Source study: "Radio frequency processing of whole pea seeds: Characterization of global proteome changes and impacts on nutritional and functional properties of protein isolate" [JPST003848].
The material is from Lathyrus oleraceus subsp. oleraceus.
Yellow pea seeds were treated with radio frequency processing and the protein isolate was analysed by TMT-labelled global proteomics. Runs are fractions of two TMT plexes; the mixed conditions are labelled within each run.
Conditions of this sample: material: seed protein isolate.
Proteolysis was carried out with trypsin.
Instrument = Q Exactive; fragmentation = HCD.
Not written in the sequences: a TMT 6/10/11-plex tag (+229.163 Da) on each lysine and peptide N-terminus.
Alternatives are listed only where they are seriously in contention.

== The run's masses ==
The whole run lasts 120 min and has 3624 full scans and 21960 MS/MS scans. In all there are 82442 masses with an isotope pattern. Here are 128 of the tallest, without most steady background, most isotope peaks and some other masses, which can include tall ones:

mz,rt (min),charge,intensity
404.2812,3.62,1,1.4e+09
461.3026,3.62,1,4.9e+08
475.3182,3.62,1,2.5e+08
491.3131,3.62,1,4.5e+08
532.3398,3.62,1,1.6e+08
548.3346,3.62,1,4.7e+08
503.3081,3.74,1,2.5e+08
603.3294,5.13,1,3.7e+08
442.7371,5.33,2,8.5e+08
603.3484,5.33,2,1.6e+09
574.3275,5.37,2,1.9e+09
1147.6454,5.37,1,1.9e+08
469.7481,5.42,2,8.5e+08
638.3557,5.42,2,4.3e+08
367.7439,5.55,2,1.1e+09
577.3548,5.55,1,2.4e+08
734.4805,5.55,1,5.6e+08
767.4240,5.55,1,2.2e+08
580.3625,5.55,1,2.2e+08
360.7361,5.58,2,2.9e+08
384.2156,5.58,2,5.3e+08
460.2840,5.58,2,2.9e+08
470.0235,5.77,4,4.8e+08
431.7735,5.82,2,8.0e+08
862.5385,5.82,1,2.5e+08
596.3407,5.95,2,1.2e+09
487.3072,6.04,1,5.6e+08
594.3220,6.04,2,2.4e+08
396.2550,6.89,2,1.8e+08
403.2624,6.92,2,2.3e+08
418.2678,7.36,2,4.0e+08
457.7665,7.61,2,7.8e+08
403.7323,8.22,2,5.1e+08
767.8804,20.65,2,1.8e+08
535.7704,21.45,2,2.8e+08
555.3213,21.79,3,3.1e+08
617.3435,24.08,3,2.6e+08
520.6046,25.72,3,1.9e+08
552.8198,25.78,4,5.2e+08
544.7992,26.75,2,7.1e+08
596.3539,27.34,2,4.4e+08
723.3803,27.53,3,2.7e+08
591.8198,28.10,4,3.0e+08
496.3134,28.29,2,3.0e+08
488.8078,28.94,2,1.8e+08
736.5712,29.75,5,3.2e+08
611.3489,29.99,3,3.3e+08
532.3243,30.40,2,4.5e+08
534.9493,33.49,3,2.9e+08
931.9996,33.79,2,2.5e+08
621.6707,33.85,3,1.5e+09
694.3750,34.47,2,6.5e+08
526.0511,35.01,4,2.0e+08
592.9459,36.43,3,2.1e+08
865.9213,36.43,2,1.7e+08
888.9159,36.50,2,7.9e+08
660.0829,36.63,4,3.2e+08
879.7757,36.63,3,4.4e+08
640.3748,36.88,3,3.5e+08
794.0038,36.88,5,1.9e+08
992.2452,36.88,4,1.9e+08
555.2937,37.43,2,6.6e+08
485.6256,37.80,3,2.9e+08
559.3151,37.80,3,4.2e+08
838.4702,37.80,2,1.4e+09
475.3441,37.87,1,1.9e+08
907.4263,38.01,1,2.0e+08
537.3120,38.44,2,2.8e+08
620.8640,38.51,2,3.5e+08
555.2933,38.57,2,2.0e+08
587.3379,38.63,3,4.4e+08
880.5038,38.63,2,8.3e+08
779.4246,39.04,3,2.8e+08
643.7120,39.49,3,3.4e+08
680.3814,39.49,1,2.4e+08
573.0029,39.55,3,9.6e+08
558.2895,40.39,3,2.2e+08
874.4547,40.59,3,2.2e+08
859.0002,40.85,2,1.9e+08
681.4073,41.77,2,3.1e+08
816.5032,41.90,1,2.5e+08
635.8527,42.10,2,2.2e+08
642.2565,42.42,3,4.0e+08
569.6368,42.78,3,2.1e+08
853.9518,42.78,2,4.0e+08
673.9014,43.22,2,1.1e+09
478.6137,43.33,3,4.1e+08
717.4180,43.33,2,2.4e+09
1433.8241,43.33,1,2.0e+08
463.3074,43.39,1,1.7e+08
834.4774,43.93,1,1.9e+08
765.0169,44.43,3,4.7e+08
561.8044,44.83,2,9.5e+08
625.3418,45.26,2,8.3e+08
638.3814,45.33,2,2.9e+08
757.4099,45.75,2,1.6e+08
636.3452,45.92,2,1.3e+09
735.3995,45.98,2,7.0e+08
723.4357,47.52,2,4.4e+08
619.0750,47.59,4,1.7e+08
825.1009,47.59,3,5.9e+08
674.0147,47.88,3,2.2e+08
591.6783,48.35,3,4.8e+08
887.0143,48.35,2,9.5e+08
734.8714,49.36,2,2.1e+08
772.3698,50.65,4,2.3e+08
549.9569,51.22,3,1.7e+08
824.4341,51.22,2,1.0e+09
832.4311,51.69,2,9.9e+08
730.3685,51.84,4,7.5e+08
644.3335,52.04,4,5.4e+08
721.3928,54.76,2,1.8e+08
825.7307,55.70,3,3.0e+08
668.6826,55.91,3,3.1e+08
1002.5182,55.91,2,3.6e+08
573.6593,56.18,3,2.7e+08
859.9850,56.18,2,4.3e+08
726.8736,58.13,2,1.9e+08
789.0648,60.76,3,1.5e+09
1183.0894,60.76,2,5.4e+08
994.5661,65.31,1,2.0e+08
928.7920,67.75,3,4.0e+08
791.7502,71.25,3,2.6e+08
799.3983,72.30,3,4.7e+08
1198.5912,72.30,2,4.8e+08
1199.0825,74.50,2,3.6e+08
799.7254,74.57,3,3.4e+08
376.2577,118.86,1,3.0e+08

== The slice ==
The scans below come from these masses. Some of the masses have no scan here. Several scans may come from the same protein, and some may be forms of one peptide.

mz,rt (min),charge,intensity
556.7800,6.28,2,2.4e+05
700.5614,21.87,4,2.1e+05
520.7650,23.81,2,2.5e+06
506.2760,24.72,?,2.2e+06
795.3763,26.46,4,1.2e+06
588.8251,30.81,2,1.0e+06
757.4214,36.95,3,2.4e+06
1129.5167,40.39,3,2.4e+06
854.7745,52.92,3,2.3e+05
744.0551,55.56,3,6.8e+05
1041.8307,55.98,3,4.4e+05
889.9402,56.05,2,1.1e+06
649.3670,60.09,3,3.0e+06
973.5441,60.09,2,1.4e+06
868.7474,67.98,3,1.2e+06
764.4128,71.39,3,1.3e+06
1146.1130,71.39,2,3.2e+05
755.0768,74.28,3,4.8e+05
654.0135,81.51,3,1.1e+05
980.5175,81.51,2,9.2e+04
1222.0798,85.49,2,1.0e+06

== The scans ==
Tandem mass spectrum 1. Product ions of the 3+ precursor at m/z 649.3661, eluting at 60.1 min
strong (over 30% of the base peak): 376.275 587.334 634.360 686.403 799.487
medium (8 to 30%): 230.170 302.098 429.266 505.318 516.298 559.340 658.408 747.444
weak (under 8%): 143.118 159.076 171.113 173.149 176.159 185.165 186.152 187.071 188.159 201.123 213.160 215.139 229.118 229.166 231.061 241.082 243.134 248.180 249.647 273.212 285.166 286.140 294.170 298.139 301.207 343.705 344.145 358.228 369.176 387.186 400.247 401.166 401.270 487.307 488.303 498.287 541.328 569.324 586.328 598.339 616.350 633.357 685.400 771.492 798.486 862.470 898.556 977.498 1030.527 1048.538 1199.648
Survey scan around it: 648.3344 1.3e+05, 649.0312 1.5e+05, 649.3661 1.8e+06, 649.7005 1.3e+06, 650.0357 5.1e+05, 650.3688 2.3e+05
What each peak is:
- 376.275: y1 +K
- 505.318: y2 +E
- 634.360: y3 +E
- 747.444: y4 +I
- 862.470: y5 +D
- 977.498: y6 +D
- 1048.538: y7 +A
- 301.207: b1 +A
- 358.228: b2 +G
- 429.266: b3 +A
- 516.298: b4 +S
- 587.334: b5 +A
- 686.403: b6 +V
- 799.487: b7 +L
- 898.556: b8 +V
- 1199.648: b11 +ADD
- 487.307: y2-H2O
- 616.350: y3-H2O
- 1030.527: y7-H2O
- 498.287: b4-H2O
- 569.324: b5-H2O
- 273.212: a1
- 401.270: a3
- 488.303: a4
- 559.340: a5
- 658.408: a6
- 771.492: a7
- 143.118: internal AV-CO
- 159.076: internal AS
- 171.113: internal AV
- 185.165: internal VL-CO
- 187.071: internal AD
- 201.123: internal DI-CO
- 213.160: internal VL
- 215.139: internal IE-CO
- 229.118: internal DI
- 231.061: internal DD
- 243.134: internal IE
- 286.140: internal VAD
- 302.098: internal ADD
- 344.145: internal DDI
- 401.166: internal VADD
- 230.170: intact tag
Rank 1: AGASAVLVADDIEEK
Assignment confidence: almost certain, 99%
From: Vacuolar-sorting receptor 1 (KIW84_065788, A0A9D4WDZ6)

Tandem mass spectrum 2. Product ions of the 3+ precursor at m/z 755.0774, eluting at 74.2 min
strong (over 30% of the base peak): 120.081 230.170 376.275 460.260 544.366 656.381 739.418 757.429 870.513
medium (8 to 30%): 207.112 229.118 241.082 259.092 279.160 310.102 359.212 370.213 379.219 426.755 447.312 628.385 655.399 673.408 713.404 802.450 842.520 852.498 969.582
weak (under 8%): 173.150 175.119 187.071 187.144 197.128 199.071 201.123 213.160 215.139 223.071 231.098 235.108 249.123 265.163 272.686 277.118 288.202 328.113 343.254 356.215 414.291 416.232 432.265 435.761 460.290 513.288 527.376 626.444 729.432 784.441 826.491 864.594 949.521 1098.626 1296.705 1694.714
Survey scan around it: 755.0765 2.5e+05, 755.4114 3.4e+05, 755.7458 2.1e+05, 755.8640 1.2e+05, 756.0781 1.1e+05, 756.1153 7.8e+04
What each peak is:
- 376.275: y1 +K
- 447.312: y2 +A
- 544.366: y3 +P
- 272.686: y3²⁺
- 673.408: y4 +E
- 802.450: y5 +E
- 949.521: y6 +F
- 359.212: b1 +E
- 460.260: b2 +T
- 656.381: b4 +PV
- 757.429: b5 +T
- 870.513: b6 +L
- 969.582: b7 +V
- 1098.626: b8 +E
- 655.399: y4-H2O
- 784.441: y5-H2O
- 739.418: b5-H2O
- 852.498: b6-H2O
- 432.265: a2
- 628.385: a4
- 729.432: a5
- 842.520: a6
- 187.144: internal TL-CO
- 197.128: internal PV
- 201.123: internal VT
- 207.112: internal SF-CO
- 213.160: internal LV
- 215.139: internal TL
- 229.118: internal VE
- 231.098: internal EE-CO
- 235.108: internal SF
- 241.082: internal EE-H2O
- 249.123: internal FE-CO
- 259.092: internal EE
- 277.118: internal FE
- 120.081: imm F
- 230.170: intact tag
Rank 1: ETPVTLVEESFEEPAK
Assignment confidence: almost certain, 99%
From: G3BP-like protein (KIW84_031958, A0A9D5AY48)

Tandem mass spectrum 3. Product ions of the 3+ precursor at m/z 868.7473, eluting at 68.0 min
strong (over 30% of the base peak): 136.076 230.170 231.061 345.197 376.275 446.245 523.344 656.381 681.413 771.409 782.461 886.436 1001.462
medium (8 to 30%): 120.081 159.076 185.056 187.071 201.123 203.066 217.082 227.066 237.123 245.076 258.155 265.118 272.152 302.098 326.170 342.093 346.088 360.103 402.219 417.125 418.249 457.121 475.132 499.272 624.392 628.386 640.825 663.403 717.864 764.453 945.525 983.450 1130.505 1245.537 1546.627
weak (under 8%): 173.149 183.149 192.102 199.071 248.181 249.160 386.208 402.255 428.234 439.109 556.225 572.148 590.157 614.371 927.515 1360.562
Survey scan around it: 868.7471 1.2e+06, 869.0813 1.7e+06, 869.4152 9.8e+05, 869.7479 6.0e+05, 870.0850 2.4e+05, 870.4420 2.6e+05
What each peak is:
- 376.275: y1 +K
- 523.344: y2 +F
- 624.392: y3 +T
- 681.413: y4 +G
- 782.461: y5 +T
- 945.525: y6 +Y
- 345.197: b1 +D
- 446.245: b2 +T
- 656.381: b4 +PL
- 771.409: b5 +D
- 886.436: b6 +D
- 1001.462: b7 +D
- 1130.505: b8 +E
- 1245.537: b9 +D
- 1360.562: b10 +D
- 1546.627: b12 +AD
- 663.403: y4-H2O
- 764.453: y5-H2O
- 927.515: y6-H2O
- 428.234: b2-H2O
- 983.450: b7-H2O
- 418.249: a2
- 628.386: a4
- 159.076: internal TG
- 187.071: internal DA
- 203.066: internal DD-CO
- 217.082: internal DE-CO
- 227.066: internal DE-H2O
- 231.061: internal DD
- 237.123: internal YT-CO
- 245.076: internal DE
- 265.118: internal YT
- 302.098: internal DDA
- 326.170: internal PLD
- 342.093: internal DDE-H2O
- 346.088: internal DDD
- 360.103: internal DDE
- 417.125: internal DDAD
- 475.132: internal DDDE
- 556.225: internal PLDDD
- 120.081: imm F
- 136.076: imm Y
- 230.170: intact tag
Rank 1: DTPLDDDEDDADLYTGTFK
Assignment confidence: almost certain, 99%
From: RanBD1 domain-containing protein (KIW84_077119, A0A9D4W018)

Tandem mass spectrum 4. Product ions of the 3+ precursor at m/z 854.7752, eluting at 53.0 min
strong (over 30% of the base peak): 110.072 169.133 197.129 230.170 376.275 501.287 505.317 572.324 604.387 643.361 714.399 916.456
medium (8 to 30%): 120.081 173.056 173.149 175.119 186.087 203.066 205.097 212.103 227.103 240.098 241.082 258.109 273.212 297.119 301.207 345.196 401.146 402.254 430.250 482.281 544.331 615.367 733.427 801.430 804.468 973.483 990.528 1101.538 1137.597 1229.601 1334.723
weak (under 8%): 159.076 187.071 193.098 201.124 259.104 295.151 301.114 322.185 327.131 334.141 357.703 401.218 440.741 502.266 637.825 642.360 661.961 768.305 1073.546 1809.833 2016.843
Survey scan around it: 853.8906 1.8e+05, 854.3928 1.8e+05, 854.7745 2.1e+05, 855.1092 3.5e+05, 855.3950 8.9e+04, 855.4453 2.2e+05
What each peak is:
- 376.275: y1 +K
- 505.317: y2 +E
- 604.387: y3 +V
- 733.427: y4 +E
- 804.468: y5 +A
- 990.528: y7 +GE
- 1137.597: y8 +F
- 301.207: b1 +A
- 430.250: b2 +E
- 501.287: b3 +A
- 572.324: b4 +A
- 643.361: b5 +A
- 714.399: b6 +A
- 801.430: b7 +S
- 916.456: b8 +D
- 973.483: b9 +G
- 1101.538: b10 +Q
- 1229.601: b11 +Q
- 273.212: a1
- 402.254: a2
- 544.331: a4
- 615.367: a5
- 1073.546: a10
- 159.076: internal AS
- 169.133: internal PV-CO
- 173.056: internal DG
- 186.087: internal GQ
- 187.071: internal GE
- 197.129: internal PV
- 203.066: internal SD
- 205.097: internal FG
- 240.098: internal GEA-H2O
- 258.109: internal GEA
- 301.114: internal DGQ
- 334.141: internal FGE
- 401.218: internal PVFG
- 120.081: imm F
- 230.170: intact tag
Rank 1: AEAAAASDGQQPVFGEAEVEK
Assignment confidence: almost certain, 99%
From: ADP,ATP carrier protein (KIW84_077087, A0A9D4W1I7)

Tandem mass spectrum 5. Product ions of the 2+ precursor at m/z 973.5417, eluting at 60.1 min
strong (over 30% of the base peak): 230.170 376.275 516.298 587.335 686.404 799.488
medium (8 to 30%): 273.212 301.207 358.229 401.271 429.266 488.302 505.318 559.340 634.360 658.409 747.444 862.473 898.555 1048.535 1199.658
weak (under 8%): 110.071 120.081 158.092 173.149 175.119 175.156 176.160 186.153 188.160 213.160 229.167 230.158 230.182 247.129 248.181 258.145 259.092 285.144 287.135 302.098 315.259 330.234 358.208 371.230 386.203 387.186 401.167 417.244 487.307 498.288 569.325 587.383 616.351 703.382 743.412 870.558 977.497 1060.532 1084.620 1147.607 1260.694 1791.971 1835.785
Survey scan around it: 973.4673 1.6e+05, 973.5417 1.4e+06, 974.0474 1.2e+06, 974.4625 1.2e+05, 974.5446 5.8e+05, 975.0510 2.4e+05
The same neutral mass as scan 1, in a different charge state and at about the same time. Shared peaks include that scan's b11, y1, y2, y3, y4, y5, y6 and y7.
What each peak is:
- 376.275: y1 +K
- 505.318: y2 +E
- 634.360: y3 +E
- 747.444: y4 +I
- 862.473: y5 +D
- 977.497: y6 +D
- 1048.535: y7 +A
- 1147.607: y8 +V
- 1260.694: y9 +L
- 301.207: b1 +A
- 358.229: b2 +G
- 429.266: b3 +A
- 516.298: b4 +S
- 587.335: b5 +A
- 686.404: b6 +V
- 799.488: b7 +L
- 898.555: b8 +V
- 1084.620: b10 +AD
- 1199.658: b11 +D
- 487.307: y2-H2O
- 616.351: y3-H2O
- 498.288: b4-H2O
- 569.325: b5-H2O
- 273.212: a1
- 330.234: a2
- 401.271: a3
- 488.302: a4
- 559.340: a5
- 658.409: a6
- 870.558: a8
- 213.160: internal VL
- 258.145: internal SAV
- 259.092: internal EE
- 287.135: internal GASA
- 302.098: internal ADD
- 371.230: internal SAVL
- 401.167: internal VADD
- 230.170: intact tag
Rank 1: AGASAVLVADDIEEK
Assignment confidence: highly likely, 90%
From: Vacuolar-sorting receptor 1 (KIW84_065788, A0A9D4WDZ6)

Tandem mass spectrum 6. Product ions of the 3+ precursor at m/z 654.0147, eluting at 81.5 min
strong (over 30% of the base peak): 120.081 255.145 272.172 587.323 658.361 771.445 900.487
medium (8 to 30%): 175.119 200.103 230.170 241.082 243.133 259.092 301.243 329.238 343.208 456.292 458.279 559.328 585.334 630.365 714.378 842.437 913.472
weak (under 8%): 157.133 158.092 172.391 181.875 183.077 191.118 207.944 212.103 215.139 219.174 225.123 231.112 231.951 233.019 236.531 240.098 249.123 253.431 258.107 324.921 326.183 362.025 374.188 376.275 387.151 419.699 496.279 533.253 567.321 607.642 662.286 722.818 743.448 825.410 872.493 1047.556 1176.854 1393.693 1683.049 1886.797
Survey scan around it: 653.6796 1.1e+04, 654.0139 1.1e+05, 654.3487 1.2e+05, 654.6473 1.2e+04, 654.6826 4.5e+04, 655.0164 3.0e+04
What each peak is:
- 175.119: y1 +R
- 272.172: y2 +P
- 343.208: y3 +A
- 456.292: y4 +L
- 585.334: y5 +E
- 714.378: y6 +E
- 842.437: y7 +Q
- 913.472: y8 +A
- 329.238: b1 +V
- 458.279: b2 +E
- 587.323: b3 +E
- 658.361: b4 +A
- 771.445: b5 +L
- 900.487: b6 +E
- 1047.556: b7 +F
- 158.092: y1-NH3
- 255.145: y2-NH3
- 326.183: y3-NH3
- 567.321: y5-H2O
- 825.410: y7-NH3
- 301.243: a1
- 559.328: a3
- 630.365: a4
- 743.448: a5
- 872.493: a6
- 200.103: internal AQ
- 215.139: internal LE-CO
- 225.123: internal LE-H2O
- 240.098: internal QE-H2O
- 241.082: internal EE-H2O
- 243.133: internal LE
- 258.107: internal QE
- 259.092: internal EE
- 387.151: internal QEE
- 120.081: imm F
- 230.170: intact tag
Rank 1: VEEALEFAQEELAPR
Assignment confidence: almost certain, 99%
From: Glucose-induced degradation complex subunit (KIW84_015492, A0A9D5BQH2)

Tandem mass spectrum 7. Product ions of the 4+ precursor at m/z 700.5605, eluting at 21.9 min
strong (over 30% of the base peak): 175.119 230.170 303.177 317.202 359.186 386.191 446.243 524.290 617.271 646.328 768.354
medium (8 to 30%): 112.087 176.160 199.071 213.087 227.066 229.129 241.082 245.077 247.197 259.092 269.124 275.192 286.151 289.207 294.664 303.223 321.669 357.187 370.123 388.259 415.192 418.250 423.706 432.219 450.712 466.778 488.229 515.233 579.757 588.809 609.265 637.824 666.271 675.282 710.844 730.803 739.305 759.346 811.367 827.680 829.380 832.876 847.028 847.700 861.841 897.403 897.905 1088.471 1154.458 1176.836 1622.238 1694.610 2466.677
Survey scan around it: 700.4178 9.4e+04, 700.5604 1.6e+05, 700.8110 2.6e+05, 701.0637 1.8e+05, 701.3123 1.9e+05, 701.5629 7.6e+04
What each peak is: none
Rank 1: no reliable match

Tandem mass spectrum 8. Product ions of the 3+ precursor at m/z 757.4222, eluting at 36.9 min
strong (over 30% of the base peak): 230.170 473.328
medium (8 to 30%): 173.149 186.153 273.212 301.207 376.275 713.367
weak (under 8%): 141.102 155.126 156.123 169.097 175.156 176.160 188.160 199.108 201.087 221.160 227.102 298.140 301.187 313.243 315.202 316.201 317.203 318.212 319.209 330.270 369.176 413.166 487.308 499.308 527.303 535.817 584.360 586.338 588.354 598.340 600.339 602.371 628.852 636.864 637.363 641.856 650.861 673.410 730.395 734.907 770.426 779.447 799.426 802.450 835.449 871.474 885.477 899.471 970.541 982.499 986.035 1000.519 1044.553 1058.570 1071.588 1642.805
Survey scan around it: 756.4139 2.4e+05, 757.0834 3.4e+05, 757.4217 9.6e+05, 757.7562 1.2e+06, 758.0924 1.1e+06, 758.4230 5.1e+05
What each peak is:
- 376.275: y1 +K
- 473.328: y2 +P
- 602.371: y3 +E
- 673.410: y4 +A
- 802.450: y5 +E
- 970.541: y7 +PA
- 1071.588: y8 +T
- 779.447: y10²⁺ +KE
- 301.207: b1 +A
- 527.303: b3 +PE
- 598.340: b4 +A
- 713.367: b5 +D
- 535.817: b6²⁺ +K
- 600.339: b7²⁺ +E
- 650.861: b8²⁺ +T
- 734.907: b10²⁺ +PA
- 799.426: b11²⁺ +E
- 899.471: b13²⁺ +AE
- 584.360: y3-H2O
- 641.856: b8-H2O²⁺
- 273.212: a1
- 499.308: a3
- 141.102: internal PA-CO
- 169.097: internal PA
- 199.108: internal TP
- 201.087: internal EA
- 227.102: internal PE
- 298.140: internal PEA
- 369.176: internal PAEA
- 413.166: internal PEAD
- 487.308: internal KE
- 588.354: internal KET
- 770.426: internal PEADK
- 230.170: intact tag
Rank 1: APEADKETPAEAEPK
Assignment confidence: almost certain, 99%
From: Uncharacterized protein (KIW84_070281, A0A9D4VH50)

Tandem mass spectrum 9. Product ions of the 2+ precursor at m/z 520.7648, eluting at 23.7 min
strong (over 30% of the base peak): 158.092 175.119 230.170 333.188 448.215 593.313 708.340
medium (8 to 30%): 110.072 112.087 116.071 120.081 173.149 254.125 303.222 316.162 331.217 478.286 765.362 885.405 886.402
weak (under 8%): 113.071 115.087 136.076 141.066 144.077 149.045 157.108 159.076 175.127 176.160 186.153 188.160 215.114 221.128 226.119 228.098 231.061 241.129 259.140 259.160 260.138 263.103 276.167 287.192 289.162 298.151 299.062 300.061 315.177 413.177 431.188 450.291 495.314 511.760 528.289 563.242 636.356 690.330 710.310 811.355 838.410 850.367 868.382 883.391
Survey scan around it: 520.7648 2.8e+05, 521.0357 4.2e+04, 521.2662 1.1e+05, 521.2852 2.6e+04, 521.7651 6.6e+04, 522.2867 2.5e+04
What each peak is:
- 175.119: y1 +R
- 276.167: y2 +T
- 333.188: y3 +G
- 448.215: y4 +D
- 563.242: y5 +D
- 710.310: y6 +F
- 331.217: b1 +T
- 478.286: b2 +F
- 593.313: b3 +D
- 708.340: b4 +D
- 765.362: b5 +G
- 157.108: y1-H2O
- 158.092: y1-NH3
- 259.140: y2-NH3
- 315.177: y3-H2O
- 316.162: y3-NH3
- 431.188: y4-NH3
- 690.330: b4-H2O
- 303.222: a1
- 450.291: a2
- 511.760: precursor-H2O²⁺
- 141.066: internal GT-H2O
- 159.076: internal GT
- 231.061: internal DD
- 263.103: internal FD
- 112.087: imm R-NH3
- 120.081: imm F
- 230.170: intact tag
Rank 1: TFDDGTR
Assignment confidence: almost certain, 99%
From: Large ribosomal subunit protein eL27 (RPL27, Q05462)

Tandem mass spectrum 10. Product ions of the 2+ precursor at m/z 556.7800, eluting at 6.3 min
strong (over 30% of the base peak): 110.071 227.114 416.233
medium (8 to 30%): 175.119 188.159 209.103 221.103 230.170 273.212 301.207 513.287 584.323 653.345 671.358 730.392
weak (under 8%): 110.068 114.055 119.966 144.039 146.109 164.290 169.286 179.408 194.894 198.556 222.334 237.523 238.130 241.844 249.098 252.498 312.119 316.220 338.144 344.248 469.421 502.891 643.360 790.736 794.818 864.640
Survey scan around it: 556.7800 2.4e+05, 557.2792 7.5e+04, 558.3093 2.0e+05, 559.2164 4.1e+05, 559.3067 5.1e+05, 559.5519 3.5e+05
What each peak is:
- 227.114: y2 +HA
- 301.207: b1 +A
- 416.233: b2 +D
- 513.287: b3 +P
- 584.323: b4 +A
- 671.358: b5 +S
- 209.103: y2-H2O
- 338.144: y3-NH3
- 653.345: b5-H2O
- 273.212: a1
- 643.360: a5
- 110.071: imm H
- 230.170: intact tag
Rank 1: ADPASSQHA
Assignment confidence: highly likely, 85%
From: protein-serine/threonine phosphatase (KIW84_052420, A0A9D4WQ20)

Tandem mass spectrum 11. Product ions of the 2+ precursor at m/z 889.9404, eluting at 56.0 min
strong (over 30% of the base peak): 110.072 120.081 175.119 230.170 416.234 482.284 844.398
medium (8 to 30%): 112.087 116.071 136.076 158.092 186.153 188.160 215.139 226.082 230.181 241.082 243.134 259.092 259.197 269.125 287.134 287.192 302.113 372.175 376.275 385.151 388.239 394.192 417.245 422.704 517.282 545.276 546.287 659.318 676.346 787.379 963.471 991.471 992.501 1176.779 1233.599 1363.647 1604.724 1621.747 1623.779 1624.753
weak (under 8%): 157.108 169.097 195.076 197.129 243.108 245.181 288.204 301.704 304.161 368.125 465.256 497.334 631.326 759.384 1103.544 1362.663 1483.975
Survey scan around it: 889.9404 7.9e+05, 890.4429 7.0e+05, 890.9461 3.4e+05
What each peak is:
- 175.119: y1 +R
- 304.161: y2 +E
- 417.245: y3 +L
- 546.287: y4 +E
- 992.501: y8
- 1363.647: y11 +ENQ
- 287.192: b1 +G
- 416.234: b2 +E
- 545.276: b3 +E
- 659.318: b4 +N
- 787.379: b5 +Q
- 844.398: b6 +G
- 991.471: b7 +F
- 1233.599: b9 +LE
- 157.108: y1-H2O
- 158.092: y1-NH3
- 287.134: y2-NH3
- 1103.544: y9-NH3
- 259.197: a1
- 388.239: a2
- 517.282: a3
- 631.326: a4
- 759.384: a5
- 963.471: a7
- 215.139: internal LE-CO
- 241.082: internal EE-H2O
- 243.108: internal NQ
- 243.134: internal LE
- 259.092: internal EE
- 372.175: internal LEE
- 112.087: imm R-NH3
- 120.081: imm F
- 230.170: intact tag
Rank 1: GEENQGFLEELER
Assignment confidence: almost certain, 99%
From: Glucose-induced degradation complex subunit (KIW84_015492, A0A9D5BQH2)

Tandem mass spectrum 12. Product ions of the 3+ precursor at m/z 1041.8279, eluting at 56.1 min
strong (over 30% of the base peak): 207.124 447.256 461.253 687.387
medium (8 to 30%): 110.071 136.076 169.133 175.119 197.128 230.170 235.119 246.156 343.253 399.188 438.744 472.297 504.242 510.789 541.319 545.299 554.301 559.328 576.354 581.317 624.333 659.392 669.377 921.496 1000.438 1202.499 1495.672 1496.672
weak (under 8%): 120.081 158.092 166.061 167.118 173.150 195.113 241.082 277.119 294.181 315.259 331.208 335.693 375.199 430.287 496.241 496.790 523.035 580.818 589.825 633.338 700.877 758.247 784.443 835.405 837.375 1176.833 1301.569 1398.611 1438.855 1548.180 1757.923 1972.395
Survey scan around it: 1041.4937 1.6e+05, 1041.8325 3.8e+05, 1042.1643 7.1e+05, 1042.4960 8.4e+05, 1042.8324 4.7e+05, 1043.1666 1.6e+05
What each peak is:
- 175.119: y1 +R
- 246.156: y2 +A
- 375.199: y3 +E
- 504.242: y4 +E
- 837.375: y7 +GFE
- 1000.438: y8 +Y
- 1202.499: y10 +SD
- 1301.569: y11 +V
- 1398.611: y12 +P
- 1495.672: y13 +P
- 343.253: b1 +I
- 472.297: b2 +E
- 559.328: b3 +S
- 687.387: b4 +Q
- 784.443: b5 +P
- 921.496: b6 +H
- 461.253: b6²⁺
- 510.789: b7²⁺ +V
- 554.301: b8²⁺ +S
- 589.825: b9²⁺ +A
- 633.338: b10²⁺ +S
- 158.092: y1-NH3
- 541.319: b3-H2O
- 669.377: b4-H2O
- 545.299: b8-H2O²⁺
- 580.818: b9-H2O²⁺
- 581.317: b9-NH3²⁺
- 624.333: b10-H2O²⁺
- 315.259: a1
- 659.392: a4
- 167.118: internal PP-CO
- 169.133: internal PV-CO
- 195.113: internal PP
- 197.128: internal PV
- 207.124: internal PH-CO
- 235.119: internal PH
- 277.119: internal FE
- 294.181: internal PPV
- 399.188: internal PVSD
- 496.241: internal PPVSD
- 110.071: imm H
- 120.081: imm F
- 136.076: imm Y
- 230.170: intact tag
- 1496.672: y13 13C
Rank 1: IESQPHVSASYAEPPVSDYGFEEEAR
Assignment confidence: almost certain, 99%
From: G3BP-like protein (KIW84_031958, A0A9D5AY48)

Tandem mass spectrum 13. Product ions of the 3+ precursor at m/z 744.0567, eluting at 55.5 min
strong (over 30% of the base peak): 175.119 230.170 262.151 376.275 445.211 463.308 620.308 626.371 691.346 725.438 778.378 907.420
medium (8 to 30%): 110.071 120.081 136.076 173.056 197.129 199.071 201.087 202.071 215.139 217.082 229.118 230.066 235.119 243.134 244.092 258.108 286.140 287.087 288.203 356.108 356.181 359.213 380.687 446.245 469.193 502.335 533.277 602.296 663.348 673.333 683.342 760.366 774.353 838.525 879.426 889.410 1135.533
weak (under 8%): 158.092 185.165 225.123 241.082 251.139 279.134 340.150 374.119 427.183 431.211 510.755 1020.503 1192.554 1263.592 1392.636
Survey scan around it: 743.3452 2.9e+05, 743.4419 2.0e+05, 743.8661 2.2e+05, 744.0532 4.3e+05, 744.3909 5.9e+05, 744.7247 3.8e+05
What each peak is:
- 376.275: y1 +K
- 463.308: y2 +S
- 626.371: y3 +Y
- 725.438: y4 +V
- 838.525: y5 +I
- 359.213: b1 +E
- 446.245: b2 +S
- 533.277: b3 +S
- 620.308: b4 +S
- 691.346: b5 +A
- 778.378: b6 +S
- 907.420: b7 +E
- 1020.503: b8 +L
- 1135.533: b9 +D
- 1192.554: b10 +G
- 1263.592: b11 +A
- 1392.636: b12 +E
- 602.296: b4-H2O
- 673.333: b5-H2O
- 760.366: b6-H2O
- 889.410: b7-H2O
- 663.348: a5
- 879.426: a7
- 173.056: internal DG
- 199.071: internal SE-H2O
- 201.087: internal AE
- 215.139: internal EL-CO
- 217.082: internal SE
- 225.123: internal EL-H2O
- 229.118: internal LD
- 243.134: internal EL
- 244.092: internal DGA
- 258.108: internal GAE
- 286.140: internal LDG
- 136.076: imm Y
- 230.170: intact tag
Rank 1: ESSSASELDGAEIVYSK
Assignment confidence: almost certain, 99%
From: TBC1 domain family member 15 (KIW84_041290, A0A9D5AL51)

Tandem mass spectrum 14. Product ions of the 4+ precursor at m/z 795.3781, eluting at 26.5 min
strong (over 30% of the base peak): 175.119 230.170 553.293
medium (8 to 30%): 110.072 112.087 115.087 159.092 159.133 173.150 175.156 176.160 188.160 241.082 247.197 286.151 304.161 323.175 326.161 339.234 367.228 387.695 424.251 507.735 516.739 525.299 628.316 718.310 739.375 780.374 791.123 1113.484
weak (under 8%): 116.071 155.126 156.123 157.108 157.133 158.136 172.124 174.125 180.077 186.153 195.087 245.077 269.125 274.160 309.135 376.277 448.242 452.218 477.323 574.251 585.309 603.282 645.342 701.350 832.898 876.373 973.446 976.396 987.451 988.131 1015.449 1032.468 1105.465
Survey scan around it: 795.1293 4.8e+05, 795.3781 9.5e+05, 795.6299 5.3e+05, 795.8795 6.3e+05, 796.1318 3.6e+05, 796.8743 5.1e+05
What each peak is: none
Rank 1: none found

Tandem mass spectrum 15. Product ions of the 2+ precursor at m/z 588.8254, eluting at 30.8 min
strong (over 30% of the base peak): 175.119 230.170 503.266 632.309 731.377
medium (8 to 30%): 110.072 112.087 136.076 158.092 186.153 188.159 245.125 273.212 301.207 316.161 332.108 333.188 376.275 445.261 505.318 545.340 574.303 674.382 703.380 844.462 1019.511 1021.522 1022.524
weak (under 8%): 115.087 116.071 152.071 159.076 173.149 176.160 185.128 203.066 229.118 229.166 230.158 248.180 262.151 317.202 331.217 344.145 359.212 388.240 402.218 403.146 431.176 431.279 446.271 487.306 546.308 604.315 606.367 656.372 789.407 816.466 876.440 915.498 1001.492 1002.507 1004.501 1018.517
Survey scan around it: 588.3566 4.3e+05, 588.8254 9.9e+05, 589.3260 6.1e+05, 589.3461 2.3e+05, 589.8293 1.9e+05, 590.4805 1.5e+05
What each peak is:
- 175.119: y1 +R
- 262.151: y2 +S
- 333.188: y3 +A
- 446.271: y4 +L
- 545.340: y5 +V
- 674.382: y6 +E
- 789.407: y7 +D
- 876.440: y8 +S
- 301.207: b1 +A
- 388.240: b2 +S
- 503.266: b3 +D
- 632.309: b4 +E
- 731.377: b5 +V
- 844.462: b6 +L
- 915.498: b7 +A
- 158.092: y1-NH3
- 245.125: y2-NH3
- 316.161: y3-NH3
- 656.372: y6-H2O
- 273.212: a1
- 604.315: a4
- 703.380: a5
- 816.466: a6
- 159.076: internal AS
- 185.128: internal LA
- 203.066: internal SD
- 229.118: internal EV
- 332.108: internal SDE
- 344.145: internal DEV
- 431.176: internal SDEV
- 112.087: imm R-NH3
- 230.170: intact tag
Rank 1: ASDEVLASR
Assignment confidence: almost certain, 99%
From: RanBD1 domain-containing protein (KIW84_077119, A0A9D4W018)

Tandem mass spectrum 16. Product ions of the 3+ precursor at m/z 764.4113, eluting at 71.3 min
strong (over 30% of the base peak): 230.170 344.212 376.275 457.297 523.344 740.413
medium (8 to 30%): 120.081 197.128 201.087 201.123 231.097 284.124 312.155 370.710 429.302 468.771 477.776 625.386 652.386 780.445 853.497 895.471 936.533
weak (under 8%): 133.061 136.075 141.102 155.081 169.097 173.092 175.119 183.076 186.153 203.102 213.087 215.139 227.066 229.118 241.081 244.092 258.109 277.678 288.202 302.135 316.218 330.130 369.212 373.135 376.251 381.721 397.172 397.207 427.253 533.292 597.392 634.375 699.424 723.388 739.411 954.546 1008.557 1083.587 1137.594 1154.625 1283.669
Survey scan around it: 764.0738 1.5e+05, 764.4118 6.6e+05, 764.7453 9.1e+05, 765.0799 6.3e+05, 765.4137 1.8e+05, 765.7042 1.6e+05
What each peak is:
- 376.275: y1 +K
- 523.344: y2 +F
- 652.386: y3 +E
- 780.445: y4 +Q
- 895.471: y5 +D
- 1008.557: y6 +I
- 1137.594: y7 +E
- 344.212: b1 +N
- 457.297: b2 +L
- 625.386: b4 +PA
- 740.413: b5 +D
- 853.497: b6 +I
- 954.546: b7 +T
- 1083.587: b8 +E
- 1154.625: b9 +A
- 1283.669: b10 +E
- 634.375: y3-H2O
- 381.721: y4-H2O²⁺
- 723.388: b5-NH3
- 936.533: b7-H2O
- 316.218: a1
- 429.302: a2
- 597.392: a4
- 141.102: internal PA-CO
- 169.097: internal PA
- 173.092: internal EA-CO
- 183.076: internal EA-H2O
- 197.128: internal IT-H2O
- 201.087: internal EA
- 201.123: internal DI-CO
- 203.102: internal TE-CO
- 213.087: internal TE-H2O
- 215.139: internal IT
- 229.118: internal DI
- 231.097: internal TE
- 244.092: internal DQ
- 258.109: internal QE
- 284.124: internal PAD
- 302.135: internal TEA
- 330.130: internal EAE
- 373.135: internal DQE
- 397.207: internal LPAD
- 120.081: imm F
- 230.170: intact tag
Rank 1: NLPADITEAEIDQEFK
Assignment confidence: almost certain, 99%
From: G3BP-like protein (KIW84_031958, A0A9D5AY48)

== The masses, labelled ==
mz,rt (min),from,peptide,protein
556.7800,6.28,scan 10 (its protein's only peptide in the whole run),ADPASSQHA,protein-serine/threonine phosphatase (A0A9D4WQ20) (rests on one peptide)
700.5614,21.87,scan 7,not assigned,-
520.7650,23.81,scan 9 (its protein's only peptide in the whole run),TFDDGTR,RPL27 (rests on one peptide)
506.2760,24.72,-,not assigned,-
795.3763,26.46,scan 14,not assigned,-
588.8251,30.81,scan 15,ASDEVLASR,RanBD1 domain-containing protein (A0A9D4W018)
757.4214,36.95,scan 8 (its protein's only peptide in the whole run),APEADKETPAEAEPK,Uncharacterized protein (A0A9D4VH50) (rests on one peptide)
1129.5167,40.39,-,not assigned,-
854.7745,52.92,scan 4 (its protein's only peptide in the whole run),AEAAAASDGQQPVFGEAEVEK,"ADP,ATP carrier protein (A0A9D4W1I7) (rests on one peptide)"
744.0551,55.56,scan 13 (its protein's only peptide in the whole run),ESSSASELDGAEIVYSK,TBC1 domain family member 15 (A0A9D5AL51) (rests on one peptide)
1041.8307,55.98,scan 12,IESQPHVSASYAEPPVSDYGFEEEAR,G3BP-like protein (A0A9D5AY48)
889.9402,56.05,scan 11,GEENQGFLEELER,Glucose-induced degradation complex subunit (A0A9D5BQH2)
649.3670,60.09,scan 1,AGASAVLVADDIEEK,Vacuolar-sorting receptor 1 (A0A9D4WDZ6)
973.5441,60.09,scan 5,AGASAVLVADDIEEK,Vacuolar-sorting receptor 1 (A0A9D4WDZ6)
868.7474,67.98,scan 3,DTPLDDDEDDADLYTGTFK,RanBD1 domain-containing protein (A0A9D4W018)
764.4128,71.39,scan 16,NLPADITEAEIDQEFK,G3BP-like protein (A0A9D5AY48)
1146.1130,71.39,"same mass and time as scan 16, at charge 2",NLPADITEAEIDQEFK,G3BP-like protein (A0A9D5AY48)
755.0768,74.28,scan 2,ETPVTLVEESFEEPAK,G3BP-like protein (A0A9D5AY48)
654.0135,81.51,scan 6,VEEALEFAQEELAPR,Glucose-induced degradation complex subunit (A0A9D5BQH2)
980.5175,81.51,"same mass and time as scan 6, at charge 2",VEEALEFAQEELAPR,Glucose-induced degradation complex subunit (A0A9D5BQH2)
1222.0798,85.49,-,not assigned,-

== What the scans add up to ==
- Scans 2, 12 and 16: 3 peptides of G3BP-like protein (KIW84_031958, A0A9D5AY48). These scans cover residues 146-171, 229-244 and 333-348 of its 462 residues.
- Scans 3 and 15: 2 peptides of RanBD1 domain-containing protein (KIW84_077119, A0A9D4W018). These scans cover residues 23-41 and 43-51 of its 431 residues.
- Scans 6 and 11: 2 peptides of Glucose-induced degradation complex subunit (KIW84_015492, A0A9D5BQH2). These scans cover residues 132-159 of its 241 residues.